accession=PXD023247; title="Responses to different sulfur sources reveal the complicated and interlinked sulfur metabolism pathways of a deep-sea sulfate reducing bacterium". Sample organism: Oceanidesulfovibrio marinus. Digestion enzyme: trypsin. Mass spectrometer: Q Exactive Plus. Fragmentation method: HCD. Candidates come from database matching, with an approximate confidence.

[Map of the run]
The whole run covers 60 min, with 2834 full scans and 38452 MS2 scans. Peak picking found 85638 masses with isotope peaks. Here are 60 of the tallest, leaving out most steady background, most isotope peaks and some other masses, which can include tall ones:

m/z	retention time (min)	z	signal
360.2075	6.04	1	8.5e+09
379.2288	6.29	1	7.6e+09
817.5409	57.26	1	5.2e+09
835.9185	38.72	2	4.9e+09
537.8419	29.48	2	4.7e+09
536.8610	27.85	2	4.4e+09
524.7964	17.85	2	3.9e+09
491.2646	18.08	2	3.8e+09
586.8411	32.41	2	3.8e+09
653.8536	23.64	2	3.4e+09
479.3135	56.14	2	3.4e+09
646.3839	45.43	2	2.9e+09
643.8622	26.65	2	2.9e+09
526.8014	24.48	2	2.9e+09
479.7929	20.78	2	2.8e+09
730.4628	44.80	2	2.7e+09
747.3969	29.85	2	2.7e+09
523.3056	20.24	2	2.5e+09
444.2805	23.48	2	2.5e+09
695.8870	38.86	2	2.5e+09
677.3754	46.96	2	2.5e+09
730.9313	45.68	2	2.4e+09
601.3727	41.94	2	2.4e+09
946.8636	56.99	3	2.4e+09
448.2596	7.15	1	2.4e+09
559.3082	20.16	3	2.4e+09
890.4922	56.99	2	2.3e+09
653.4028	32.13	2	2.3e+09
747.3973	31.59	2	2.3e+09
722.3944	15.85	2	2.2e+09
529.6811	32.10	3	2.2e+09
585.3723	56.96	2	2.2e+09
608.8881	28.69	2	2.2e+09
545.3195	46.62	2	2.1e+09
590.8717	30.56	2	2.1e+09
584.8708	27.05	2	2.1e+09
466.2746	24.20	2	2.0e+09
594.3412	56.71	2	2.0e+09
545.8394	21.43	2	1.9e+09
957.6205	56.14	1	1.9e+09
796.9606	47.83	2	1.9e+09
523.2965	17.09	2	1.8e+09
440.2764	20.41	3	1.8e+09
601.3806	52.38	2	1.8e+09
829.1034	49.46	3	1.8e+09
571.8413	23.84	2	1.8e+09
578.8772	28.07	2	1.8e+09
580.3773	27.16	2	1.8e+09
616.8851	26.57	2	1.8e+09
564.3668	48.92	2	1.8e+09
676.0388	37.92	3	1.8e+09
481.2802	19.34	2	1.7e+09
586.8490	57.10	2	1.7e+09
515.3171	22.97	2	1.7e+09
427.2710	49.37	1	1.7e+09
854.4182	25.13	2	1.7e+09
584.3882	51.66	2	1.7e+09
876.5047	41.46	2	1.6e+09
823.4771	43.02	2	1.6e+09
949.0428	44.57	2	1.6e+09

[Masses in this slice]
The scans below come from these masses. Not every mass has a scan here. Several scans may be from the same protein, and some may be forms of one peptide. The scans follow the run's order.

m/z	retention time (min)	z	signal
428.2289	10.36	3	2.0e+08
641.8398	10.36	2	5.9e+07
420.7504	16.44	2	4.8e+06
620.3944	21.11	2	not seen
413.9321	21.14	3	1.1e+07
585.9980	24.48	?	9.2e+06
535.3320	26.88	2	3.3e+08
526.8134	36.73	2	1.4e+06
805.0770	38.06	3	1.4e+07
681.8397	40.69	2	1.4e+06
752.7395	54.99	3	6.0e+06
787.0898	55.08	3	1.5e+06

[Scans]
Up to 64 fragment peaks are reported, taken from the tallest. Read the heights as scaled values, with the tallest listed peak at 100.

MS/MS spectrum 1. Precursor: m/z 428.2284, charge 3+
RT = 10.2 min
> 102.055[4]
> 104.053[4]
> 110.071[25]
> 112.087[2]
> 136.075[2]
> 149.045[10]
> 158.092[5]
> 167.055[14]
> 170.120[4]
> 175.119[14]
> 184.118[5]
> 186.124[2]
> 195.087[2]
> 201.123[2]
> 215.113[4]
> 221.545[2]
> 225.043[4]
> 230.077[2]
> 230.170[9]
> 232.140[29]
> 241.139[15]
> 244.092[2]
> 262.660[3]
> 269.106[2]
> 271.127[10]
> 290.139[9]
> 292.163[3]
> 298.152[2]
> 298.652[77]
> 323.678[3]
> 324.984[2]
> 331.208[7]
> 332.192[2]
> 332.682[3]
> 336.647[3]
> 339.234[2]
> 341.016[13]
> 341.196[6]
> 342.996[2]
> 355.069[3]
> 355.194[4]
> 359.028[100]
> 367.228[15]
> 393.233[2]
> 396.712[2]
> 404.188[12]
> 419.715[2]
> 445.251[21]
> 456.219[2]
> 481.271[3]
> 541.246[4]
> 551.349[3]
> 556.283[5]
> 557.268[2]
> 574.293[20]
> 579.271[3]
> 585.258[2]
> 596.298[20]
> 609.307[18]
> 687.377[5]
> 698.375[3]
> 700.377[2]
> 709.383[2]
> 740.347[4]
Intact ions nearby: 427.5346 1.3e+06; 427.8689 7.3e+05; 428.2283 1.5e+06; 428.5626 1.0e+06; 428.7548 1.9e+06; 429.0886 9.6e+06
Peaks accounted for:
m/z 175.119: y1
m/z 232.140: y2
m/z 331.208: y3
m/z 445.251: y4
m/z 574.293: y5
m/z 687.377: y6
m/z 367.228: b1
m/z 184.118: b1^2+
m/z 481.271: b2
m/z 241.139: b2^2+
m/z 596.298: b3
m/z 298.652: b3^2+
m/z 709.383: b4
m/z 355.194: b4^2+
m/z 419.715: b5^2+
m/z 158.092: y1-NH3
m/z 215.113: y2-NH3
m/z 556.283: y5-H2O
m/z 557.268: y5-NH3
m/z 579.271: b3-NH3
m/z 290.139: b3-NH3^2+
m/z 339.234: a1
m/z 230.077: internal ND
m/z 244.092: internal EN
m/z 102.055: immonium E
m/z 110.071: immonium H
m/z 112.087: immonium R-NH3
m/z 230.170: whole tag
Candidate: (+229.16)-HNDLENVGR, probability 99%
Source protein: Alanine--tRNA ligase (alaS, A0ABX6NMT4)
Probably co-isolated: (+229.16)-YTDMHGDGR [z=3] - y4 404.188, y5 541.246, b3 609.307, b4 740.347

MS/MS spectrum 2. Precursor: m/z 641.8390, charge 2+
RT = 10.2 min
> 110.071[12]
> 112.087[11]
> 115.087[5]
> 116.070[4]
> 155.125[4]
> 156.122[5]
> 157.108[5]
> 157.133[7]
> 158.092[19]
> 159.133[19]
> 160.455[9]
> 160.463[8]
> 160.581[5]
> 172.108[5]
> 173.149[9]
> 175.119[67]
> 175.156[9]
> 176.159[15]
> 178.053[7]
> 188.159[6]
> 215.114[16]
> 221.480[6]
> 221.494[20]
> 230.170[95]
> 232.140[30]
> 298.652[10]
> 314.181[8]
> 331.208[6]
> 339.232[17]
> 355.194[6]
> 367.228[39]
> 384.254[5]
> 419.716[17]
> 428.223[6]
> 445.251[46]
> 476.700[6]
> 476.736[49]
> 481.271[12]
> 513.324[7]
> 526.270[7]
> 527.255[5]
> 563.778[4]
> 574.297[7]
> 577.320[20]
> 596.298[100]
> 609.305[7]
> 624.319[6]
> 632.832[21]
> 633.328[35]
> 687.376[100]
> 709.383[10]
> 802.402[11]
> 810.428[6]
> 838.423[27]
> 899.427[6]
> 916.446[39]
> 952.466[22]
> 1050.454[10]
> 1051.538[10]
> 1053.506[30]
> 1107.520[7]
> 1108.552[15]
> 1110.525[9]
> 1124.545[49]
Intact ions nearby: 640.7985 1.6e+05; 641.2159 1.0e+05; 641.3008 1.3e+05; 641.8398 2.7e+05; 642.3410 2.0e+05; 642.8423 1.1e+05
The same neutral mass as scan 1, at another charge and at about the same time. The peaks in common include scan 1's b4^2+, b5^2+, y1, y2, y3, y4, y5 and y6.
Peaks accounted for:
m/z 175.119: y1
m/z 232.140: y2
m/z 331.208: y3
m/z 445.251: y4
m/z 574.297: y5
m/z 687.376: y6
m/z 802.402: y7
m/z 916.446: y8
m/z 367.228: b1
m/z 481.271: b2
m/z 596.298: b3
m/z 709.383: b4
m/z 355.194: b4^2+
m/z 838.423: b5
m/z 419.716: b5^2+
m/z 952.466: b6
m/z 476.736: b6^2+
m/z 1051.538: b7
m/z 526.270: b7^2+
m/z 1108.552: b8
m/z 157.108: y1-H2O
m/z 158.092: y1-NH3
m/z 215.114: y2-NH3
m/z 314.181: y3-NH3
m/z 428.223: y4-NH3
m/z 899.427: y8-NH3
m/z 339.232: a1
m/z 810.428: a5
m/z 632.832: precursor-H2O^2+
m/z 633.328: precursor-NH3^2+
m/z 110.071: immonium H
m/z 112.087: immonium R-NH3
m/z 230.170: whole tag
Candidate: (+229.16)-HNDLENVGR, probability 99%
Source protein: Alanine--tRNA ligase (alaS, A0ABX6NMT4)

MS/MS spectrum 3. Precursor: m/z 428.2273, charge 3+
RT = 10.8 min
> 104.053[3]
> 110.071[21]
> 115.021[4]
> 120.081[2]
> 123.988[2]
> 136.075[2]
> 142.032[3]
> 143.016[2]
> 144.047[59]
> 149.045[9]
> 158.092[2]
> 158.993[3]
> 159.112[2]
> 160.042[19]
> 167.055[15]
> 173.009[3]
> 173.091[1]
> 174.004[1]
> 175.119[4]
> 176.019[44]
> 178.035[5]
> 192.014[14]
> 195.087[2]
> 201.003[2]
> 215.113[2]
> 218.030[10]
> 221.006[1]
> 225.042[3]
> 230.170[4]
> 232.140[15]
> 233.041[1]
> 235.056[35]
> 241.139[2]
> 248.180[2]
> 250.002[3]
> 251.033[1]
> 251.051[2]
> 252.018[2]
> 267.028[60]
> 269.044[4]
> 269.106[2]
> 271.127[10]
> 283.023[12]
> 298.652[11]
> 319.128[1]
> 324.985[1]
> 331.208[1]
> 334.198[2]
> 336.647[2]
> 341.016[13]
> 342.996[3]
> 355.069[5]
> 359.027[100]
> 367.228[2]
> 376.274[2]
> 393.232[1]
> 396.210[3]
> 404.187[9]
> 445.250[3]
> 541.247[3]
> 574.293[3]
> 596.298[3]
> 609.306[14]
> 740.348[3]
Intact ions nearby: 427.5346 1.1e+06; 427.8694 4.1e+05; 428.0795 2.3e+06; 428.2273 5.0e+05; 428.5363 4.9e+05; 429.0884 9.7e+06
The same precursor as scan 1. The peaks in common include that scan's b2^2+, b3, b3^2+, y1, y2, y3, y4 and y5.
Peaks accounted for:
m/z 175.119: y1
m/z 232.140: y2
m/z 331.208: y3
m/z 445.250: y4
m/z 574.293: y5
m/z 367.228: b1
m/z 241.139: b2^2+
m/z 596.298: b3
m/z 298.652: b3^2+
m/z 158.092: y1-NH3
m/z 215.113: y2-NH3
m/z 110.071: immonium H
m/z 230.170: whole tag
Candidate: (+229.16)-HNDLENVGR, probability 90%
Source protein: Alanine--tRNA ligase (alaS, A0ABX6NMT4)
Probably co-isolated: (+229.16)-YTDMHGDGR [z=3] - y4 404.187, y5 541.247, b3 609.306, b4 740.348

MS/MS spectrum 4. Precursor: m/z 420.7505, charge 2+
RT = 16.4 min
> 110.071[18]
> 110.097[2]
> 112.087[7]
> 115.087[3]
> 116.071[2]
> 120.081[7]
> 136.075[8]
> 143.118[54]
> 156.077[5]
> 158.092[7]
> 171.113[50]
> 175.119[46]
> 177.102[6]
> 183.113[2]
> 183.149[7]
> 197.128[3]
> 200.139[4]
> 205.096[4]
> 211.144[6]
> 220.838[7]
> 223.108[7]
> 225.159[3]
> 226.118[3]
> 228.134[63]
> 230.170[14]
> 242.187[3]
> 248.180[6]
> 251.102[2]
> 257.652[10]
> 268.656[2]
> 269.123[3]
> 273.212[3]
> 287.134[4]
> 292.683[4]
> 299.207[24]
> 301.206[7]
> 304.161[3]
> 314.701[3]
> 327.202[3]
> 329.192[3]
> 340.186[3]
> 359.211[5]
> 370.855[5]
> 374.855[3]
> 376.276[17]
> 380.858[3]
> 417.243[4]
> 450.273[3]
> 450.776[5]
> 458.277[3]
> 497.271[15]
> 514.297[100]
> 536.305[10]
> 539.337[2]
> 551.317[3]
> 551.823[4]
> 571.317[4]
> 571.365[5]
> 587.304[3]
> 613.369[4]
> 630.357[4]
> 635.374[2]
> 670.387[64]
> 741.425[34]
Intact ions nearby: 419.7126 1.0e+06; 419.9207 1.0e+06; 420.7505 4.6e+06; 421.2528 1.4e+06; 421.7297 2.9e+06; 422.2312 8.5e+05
Peaks accounted for:
m/z 175.119: y1
m/z 304.161: y2
m/z 417.243: y3
m/z 514.297: y4
m/z 257.652: y4^2+
m/z 613.369: y5
m/z 670.387: y6
m/z 741.425: y7
m/z 171.113: b2
m/z 228.134: b3
m/z 327.202: b4
m/z 158.092: y1-NH3
m/z 287.134: y2-NH3
m/z 497.271: y4-NH3
m/z 143.118: a2
m/z 200.139: a3
m/z 299.207: a4
m/z 183.149: internal PL-CO
m/z 197.128: internal VP
m/z 211.144: internal PL
m/z 340.186: internal PLE
m/z 112.087: immonium R-NH3
Candidate: VAGVPLER, probability 99%
Source protein: Alanine--tRNA ligase (alaS, A0ABX6NMT4)

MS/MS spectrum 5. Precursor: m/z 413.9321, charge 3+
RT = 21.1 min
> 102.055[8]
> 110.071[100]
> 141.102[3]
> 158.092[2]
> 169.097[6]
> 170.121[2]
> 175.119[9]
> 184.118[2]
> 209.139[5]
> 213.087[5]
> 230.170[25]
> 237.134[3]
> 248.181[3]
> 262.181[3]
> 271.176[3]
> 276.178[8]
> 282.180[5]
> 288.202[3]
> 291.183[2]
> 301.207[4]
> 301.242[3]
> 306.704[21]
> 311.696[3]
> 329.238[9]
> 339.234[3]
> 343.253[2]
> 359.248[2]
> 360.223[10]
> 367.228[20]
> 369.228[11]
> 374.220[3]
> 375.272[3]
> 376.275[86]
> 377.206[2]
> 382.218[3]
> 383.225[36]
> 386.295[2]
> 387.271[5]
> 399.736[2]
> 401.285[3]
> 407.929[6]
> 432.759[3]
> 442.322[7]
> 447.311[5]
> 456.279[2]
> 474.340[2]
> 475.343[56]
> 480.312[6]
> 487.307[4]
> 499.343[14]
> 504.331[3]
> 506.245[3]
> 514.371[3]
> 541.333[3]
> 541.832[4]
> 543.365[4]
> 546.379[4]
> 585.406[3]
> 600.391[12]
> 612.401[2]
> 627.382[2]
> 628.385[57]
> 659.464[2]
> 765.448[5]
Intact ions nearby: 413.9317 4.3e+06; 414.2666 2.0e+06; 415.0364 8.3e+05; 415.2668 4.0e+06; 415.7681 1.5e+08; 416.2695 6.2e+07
Peaks accounted for:
m/z 376.275: y1
m/z 475.343: y2
m/z 612.401: y3
m/z 306.704: y3^2+
m/z 399.736: y5^2+
m/z 456.279: y6^2+
m/z 329.238: b1
m/z 442.322: b2
m/z 499.343: b3
m/z 628.385: b4
m/z 765.448: b5
m/z 383.225: b5^2+
m/z 432.759: b6^2+
m/z 359.248: y1-NH3
m/z 374.220: b5-H2O^2+
m/z 301.242: a1
m/z 600.391: a4
m/z 407.929: precursor-H2O^3+
m/z 209.139: internal HV-CO
m/z 237.134: internal HV
m/z 102.055: immonium E
m/z 110.071: immonium H
m/z 230.170: whole tag
Candidate: (+229.16)-VLGEHVK(+229.16), probability 99%
Source protein: Alanine--tRNA ligase (alaS, A0ABX6NMT4)

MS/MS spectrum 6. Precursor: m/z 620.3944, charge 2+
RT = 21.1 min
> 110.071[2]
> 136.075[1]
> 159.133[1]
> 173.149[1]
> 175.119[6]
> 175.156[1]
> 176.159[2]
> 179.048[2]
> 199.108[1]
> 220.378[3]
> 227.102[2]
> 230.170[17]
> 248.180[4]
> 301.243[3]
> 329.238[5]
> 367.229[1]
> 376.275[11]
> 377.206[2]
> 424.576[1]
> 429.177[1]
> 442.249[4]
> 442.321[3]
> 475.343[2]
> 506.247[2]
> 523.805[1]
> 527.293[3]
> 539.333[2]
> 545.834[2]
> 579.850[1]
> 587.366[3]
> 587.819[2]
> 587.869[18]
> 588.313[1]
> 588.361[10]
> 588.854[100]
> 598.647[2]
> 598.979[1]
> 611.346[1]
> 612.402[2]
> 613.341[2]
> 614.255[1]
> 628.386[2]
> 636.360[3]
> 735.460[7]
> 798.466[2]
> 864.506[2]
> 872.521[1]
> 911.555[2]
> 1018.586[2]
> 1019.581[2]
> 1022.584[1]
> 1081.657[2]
Same neutral mass as scan 5, at another charge and at about the same time. Recurring here: scan 5's b1, b2, b4, y1, y2 and y3.
Peaks accounted for:
m/z 376.275: y1
m/z 475.343: y2
m/z 612.402: y3
m/z 798.466: y5
m/z 911.555: y6
m/z 329.238: b1
m/z 442.321: b2
m/z 628.386: b4
m/z 864.506: b6
m/z 301.243: a1
m/z 110.071: immonium H
m/z 230.170: whole tag
Candidate: (+229.16)-VLGEHVK(+229.16), probability 90%
Source protein: Alanine--tRNA ligase (alaS, A0ABX6NMT4)

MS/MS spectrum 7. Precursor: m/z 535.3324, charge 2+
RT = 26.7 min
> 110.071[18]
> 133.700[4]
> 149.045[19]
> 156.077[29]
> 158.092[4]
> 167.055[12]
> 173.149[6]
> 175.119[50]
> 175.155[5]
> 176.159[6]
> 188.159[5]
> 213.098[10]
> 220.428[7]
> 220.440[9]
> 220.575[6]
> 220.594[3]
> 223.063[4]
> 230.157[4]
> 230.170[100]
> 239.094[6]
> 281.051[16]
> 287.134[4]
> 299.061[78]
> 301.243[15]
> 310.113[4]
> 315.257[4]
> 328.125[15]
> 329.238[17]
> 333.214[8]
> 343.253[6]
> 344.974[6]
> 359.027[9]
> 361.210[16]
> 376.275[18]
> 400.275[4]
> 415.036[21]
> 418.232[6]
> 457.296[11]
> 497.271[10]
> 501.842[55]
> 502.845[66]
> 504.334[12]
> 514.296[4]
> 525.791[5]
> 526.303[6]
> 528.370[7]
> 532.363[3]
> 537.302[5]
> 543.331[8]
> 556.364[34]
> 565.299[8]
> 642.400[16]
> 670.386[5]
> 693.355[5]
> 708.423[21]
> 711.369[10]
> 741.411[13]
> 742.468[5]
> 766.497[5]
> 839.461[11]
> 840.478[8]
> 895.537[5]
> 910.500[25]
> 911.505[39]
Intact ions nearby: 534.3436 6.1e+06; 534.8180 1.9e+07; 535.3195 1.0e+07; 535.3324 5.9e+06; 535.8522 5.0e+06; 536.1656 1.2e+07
Compared with scan 4, this peptide measures about 229.16 Da heavier. Shared peaks include scan 4's y1, y4 and y6. Shifted by that mass: that scan's b2 to 400.275, b3 to 457.296, b4 to 556.364.
Peaks accounted for:
m/z 175.119: y1
m/z 514.296: y4
m/z 670.386: y6
m/z 329.238: b1
m/z 400.275: b2
m/z 457.296: b3
m/z 556.364: b4
m/z 766.497: b6
m/z 895.537: b7
m/z 158.092: y1-NH3
m/z 287.134: y2-NH3
m/z 497.271: y4-NH3
m/z 301.243: a1
m/z 528.370: a4
m/z 230.170: whole tag
Candidate: (+229.16)-VAGVPLER, probability 99%
Source protein: Alanine--tRNA ligase (alaS, A0ABX6NMT4)

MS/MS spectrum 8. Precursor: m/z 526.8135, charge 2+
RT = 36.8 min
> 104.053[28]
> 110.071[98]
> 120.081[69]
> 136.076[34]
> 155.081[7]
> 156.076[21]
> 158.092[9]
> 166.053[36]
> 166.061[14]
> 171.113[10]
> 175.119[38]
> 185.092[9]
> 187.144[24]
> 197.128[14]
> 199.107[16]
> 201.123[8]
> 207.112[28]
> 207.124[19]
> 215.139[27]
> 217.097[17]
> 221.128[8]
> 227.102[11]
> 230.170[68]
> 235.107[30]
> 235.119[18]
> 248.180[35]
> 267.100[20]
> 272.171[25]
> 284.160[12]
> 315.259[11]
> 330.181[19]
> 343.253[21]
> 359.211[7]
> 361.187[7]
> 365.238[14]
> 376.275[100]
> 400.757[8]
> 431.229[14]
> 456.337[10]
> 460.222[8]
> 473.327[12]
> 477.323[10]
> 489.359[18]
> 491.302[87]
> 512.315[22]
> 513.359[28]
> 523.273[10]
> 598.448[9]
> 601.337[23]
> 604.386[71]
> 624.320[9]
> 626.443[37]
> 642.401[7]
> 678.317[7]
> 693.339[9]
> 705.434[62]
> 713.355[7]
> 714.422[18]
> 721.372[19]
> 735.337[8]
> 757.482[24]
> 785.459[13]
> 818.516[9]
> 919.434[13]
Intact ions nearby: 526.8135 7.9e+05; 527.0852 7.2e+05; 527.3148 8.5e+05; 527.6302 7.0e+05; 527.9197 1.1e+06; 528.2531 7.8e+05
Peaks accounted for:
m/z 376.275: y1
m/z 491.302: y2
m/z 604.386: y3
m/z 705.434: y4
m/z 818.516: y5
m/z 235.107: b2
m/z 400.757: y5-H2O^2+
m/z 217.097: b2-H2O
m/z 330.181: b3-H2O
m/z 431.229: b4-H2O
m/z 207.112: a2
m/z 120.081: immonium F
m/z 230.170: whole tag
Candidate: FSLTLDK(+229.16), probability 99%
Source protein: Alanine--tRNA ligase (alaS, A0ABX6NMT4)

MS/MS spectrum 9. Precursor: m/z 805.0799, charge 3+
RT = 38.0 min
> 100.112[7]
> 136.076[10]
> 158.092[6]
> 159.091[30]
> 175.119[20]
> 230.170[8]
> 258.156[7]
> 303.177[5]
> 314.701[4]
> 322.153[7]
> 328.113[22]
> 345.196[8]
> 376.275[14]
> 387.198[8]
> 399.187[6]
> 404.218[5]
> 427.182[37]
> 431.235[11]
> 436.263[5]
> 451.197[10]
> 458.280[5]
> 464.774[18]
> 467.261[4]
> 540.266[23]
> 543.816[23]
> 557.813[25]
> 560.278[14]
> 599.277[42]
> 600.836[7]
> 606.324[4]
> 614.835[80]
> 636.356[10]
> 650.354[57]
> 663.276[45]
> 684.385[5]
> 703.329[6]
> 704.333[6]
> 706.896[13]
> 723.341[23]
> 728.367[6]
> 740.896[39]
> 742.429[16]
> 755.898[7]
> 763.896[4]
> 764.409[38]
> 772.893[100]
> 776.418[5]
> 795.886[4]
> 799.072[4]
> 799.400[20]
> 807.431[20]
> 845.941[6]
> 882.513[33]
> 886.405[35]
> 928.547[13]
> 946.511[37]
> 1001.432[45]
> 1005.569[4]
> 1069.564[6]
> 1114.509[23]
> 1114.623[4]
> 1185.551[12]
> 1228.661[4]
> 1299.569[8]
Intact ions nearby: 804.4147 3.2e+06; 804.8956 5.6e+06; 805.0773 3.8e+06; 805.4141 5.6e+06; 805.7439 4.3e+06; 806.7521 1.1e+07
Peaks accounted for:
m/z 175.119: y1
m/z 303.177: y2
m/z 431.235: y3
m/z 560.278: y4
m/z 723.341: y5
m/z 886.405: y6
m/z 1001.432: y7
m/z 1114.509: y8
m/z 1185.551: y9
m/z 314.701: b3^2+
m/z 436.263: b6^2+
m/z 928.547: b7
m/z 464.774: b7^2+
m/z 1114.623: b8
m/z 557.813: b8^2+
m/z 1228.661: b9
m/z 614.835: b9^2+
m/z 650.354: b10^2+
m/z 706.896: b11^2+
m/z 764.409: b12^2+
m/z 845.941: b13^2+
m/z 158.092: y1-NH3
m/z 606.324: b9-NH3^2+
m/z 755.898: b12-NH3^2+
m/z 799.072: precursor-H2O^3+
m/z 799.400: precursor-NH3^3+
m/z 136.076: immonium Y
m/z 159.091: immonium W
m/z 230.170: whole tag
Candidate: (+229.16)-RIEAATGWNALDYYEQQR, probability 99%
Source protein: Alanine--tRNA ligase (alaS, A0ABX6NMT4)

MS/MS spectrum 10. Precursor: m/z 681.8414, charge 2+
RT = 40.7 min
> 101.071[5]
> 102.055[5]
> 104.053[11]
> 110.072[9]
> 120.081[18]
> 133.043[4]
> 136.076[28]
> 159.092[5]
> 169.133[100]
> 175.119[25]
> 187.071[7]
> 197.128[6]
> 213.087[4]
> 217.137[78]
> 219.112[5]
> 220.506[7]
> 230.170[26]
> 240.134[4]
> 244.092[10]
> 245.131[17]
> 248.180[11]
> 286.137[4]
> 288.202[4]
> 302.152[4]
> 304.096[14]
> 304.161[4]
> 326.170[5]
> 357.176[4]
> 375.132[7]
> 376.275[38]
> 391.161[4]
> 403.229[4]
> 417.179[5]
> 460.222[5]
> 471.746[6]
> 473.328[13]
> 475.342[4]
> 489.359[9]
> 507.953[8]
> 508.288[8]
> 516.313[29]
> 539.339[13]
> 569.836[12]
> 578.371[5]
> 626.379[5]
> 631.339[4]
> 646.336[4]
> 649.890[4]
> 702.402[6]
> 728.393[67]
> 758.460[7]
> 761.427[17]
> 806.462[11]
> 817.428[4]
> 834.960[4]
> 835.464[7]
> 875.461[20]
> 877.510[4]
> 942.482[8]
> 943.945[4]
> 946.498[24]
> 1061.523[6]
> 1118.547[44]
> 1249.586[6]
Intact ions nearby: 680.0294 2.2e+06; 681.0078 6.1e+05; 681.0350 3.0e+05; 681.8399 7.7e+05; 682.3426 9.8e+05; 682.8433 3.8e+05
Peaks accounted for:
m/z 175.119: y1
m/z 304.161: y2
m/z 403.229: y3
m/z 516.313: y4
m/z 631.339: y5
m/z 728.393: y6
m/z 875.461: y7
m/z 946.498: y8
m/z 1061.523: y9
m/z 1118.547: y10
m/z 1249.586: y11
m/z 245.131: b2
m/z 302.152: b3
m/z 417.179: b4
m/z 217.137: a2
m/z 187.071: internal DA
m/z 213.087: internal PD
m/z 219.112: internal AF
m/z 244.092: internal GDA
m/z 304.096: internal MGD
m/z 326.170: internal PDL
m/z 375.132: internal MGDA
m/z 391.161: internal GDAF
m/z 102.055: immonium E
m/z 104.053: immonium M
m/z 120.081: immonium F
Candidate: LMGDAFPDLVER, probability 99%
Source protein: Alanine--tRNA ligase (alaS, A0ABX6NMT4)

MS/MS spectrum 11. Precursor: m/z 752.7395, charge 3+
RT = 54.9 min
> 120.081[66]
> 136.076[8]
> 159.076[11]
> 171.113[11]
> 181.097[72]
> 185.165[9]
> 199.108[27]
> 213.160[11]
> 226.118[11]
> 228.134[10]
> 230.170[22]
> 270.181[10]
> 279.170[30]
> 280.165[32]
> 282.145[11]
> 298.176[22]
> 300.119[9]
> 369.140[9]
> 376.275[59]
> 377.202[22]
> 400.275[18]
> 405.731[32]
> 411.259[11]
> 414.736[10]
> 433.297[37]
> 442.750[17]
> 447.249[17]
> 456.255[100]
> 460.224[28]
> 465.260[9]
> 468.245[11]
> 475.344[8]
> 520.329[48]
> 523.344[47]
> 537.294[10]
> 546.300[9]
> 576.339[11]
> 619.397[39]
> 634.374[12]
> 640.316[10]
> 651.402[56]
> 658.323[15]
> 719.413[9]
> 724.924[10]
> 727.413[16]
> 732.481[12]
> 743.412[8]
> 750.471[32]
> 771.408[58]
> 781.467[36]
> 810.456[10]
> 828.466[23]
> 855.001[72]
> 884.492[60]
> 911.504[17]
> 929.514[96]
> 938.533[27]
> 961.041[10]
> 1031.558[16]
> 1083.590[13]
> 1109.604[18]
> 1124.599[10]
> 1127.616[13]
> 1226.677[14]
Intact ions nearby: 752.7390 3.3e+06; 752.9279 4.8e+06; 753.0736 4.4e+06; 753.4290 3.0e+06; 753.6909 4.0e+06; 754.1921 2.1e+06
Peaks accounted for:
m/z 376.275: y1
m/z 523.344: y2
m/z 651.402: y3
m/z 750.471: y4
m/z 938.533: y6
m/z 1124.599: y8
m/z 460.224: b2
m/z 658.323: b4
m/z 771.408: b5
m/z 884.492: b6
m/z 1031.558: b7
m/z 634.374: y3-NH3
m/z 640.316: b4-H2O
m/z 743.412: a5
m/z 120.081: immonium F
m/z 230.170: whole tag
Candidate: (+229.16)-DDPTLLFTN(+0.98)AGMVQFK(+229.16), probability 98%
Source protein: Alanine--tRNA ligase (alaS, A0ABX6NMT4)

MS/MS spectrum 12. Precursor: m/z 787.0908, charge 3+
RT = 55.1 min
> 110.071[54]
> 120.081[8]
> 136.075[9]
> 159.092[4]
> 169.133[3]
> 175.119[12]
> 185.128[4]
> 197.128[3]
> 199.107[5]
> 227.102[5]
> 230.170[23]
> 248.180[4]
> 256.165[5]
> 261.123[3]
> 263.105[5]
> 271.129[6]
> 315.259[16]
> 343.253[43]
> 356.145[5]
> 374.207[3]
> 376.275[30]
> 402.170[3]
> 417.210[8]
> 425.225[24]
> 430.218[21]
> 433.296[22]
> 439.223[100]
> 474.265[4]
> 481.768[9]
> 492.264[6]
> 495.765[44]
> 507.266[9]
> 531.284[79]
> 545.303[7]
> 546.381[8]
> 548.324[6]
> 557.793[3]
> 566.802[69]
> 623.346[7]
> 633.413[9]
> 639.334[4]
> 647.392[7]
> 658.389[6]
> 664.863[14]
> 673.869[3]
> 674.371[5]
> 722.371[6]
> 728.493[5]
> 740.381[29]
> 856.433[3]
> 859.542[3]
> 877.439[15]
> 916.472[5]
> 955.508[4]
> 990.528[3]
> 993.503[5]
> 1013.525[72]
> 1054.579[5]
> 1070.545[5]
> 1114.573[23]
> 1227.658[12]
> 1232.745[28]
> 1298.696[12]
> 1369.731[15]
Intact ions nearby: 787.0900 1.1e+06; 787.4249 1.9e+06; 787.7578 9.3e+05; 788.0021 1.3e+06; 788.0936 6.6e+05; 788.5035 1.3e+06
Peaks accounted for:
m/z 175.119: y1
m/z 474.265: y4
m/z 545.303: y5
m/z 658.389: y6
m/z 916.472: y8
m/z 1013.525: y9
m/z 507.266: y9^2+
m/z 1114.573: y10
m/z 557.793: y10^2+
m/z 1227.658: y11
m/z 1298.696: y12
m/z 1369.731: y13
m/z 492.264: b2
m/z 639.334: b3
m/z 740.381: b4
m/z 877.439: b5
m/z 439.223: b5^2+
m/z 990.528: b6
m/z 495.765: b6^2+
m/z 531.284: b7^2+
m/z 566.802: b8^2+
m/z 623.346: b9^2+
m/z 673.869: b10^2+
m/z 722.371: b4-H2O
m/z 430.218: b5-H2O^2+
m/z 664.863: b10-H2O^2+
m/z 185.128: internal IA
m/z 199.107: internal TP
m/z 227.102: internal PE
m/z 256.165: internal IAA
m/z 356.145: internal PEE
m/z 110.071: immonium H
m/z 120.081: immonium F
m/z 230.170: whole tag
m/z 674.371: b10^2+ M+1
Candidate: (+229.16)-FDFTHIAALTPEEIAAVER, probability 99%
Source protein: Alanine--tRNA ligase (alaS, A0ABX6NMT4)

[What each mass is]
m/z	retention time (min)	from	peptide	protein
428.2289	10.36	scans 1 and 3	(+229.16)-HNDLENVGR	alaS
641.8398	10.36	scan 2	(+229.16)-HNDLENVGR	alaS
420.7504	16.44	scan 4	VAGVPLER	alaS
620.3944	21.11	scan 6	(+229.16)-VLGEHVK(+229.16)	alaS
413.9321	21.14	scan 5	(+229.16)-VLGEHVK(+229.16)	alaS
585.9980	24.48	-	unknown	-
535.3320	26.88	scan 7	(+229.16)-VAGVPLER	alaS
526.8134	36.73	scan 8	FSLTLDK(+229.16)	alaS
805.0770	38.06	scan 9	(+229.16)-RIEAATGWNALDYYEQQR	alaS
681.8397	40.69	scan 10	LMGDAFPDLVER	alaS
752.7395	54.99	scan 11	(+229.16)-DDPTLLFTN(+0.98)AGMVQFK(+229.16)	alaS
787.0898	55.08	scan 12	(+229.16)-FDFTHIAALTPEEIAAVER	alaS

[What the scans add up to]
- Scans 1, 2, 3, 4, 5, 6, 7, 8, 9, 10, 11 and 12: 8 peptides of Alanine--tRNA ligase (alaS, A0ABX6NMT4). These scans cover residues 34-49, 76-84, 145-152, 338-349, 364-370, 586-592, 605-623 and 703-720 of its 885 residues.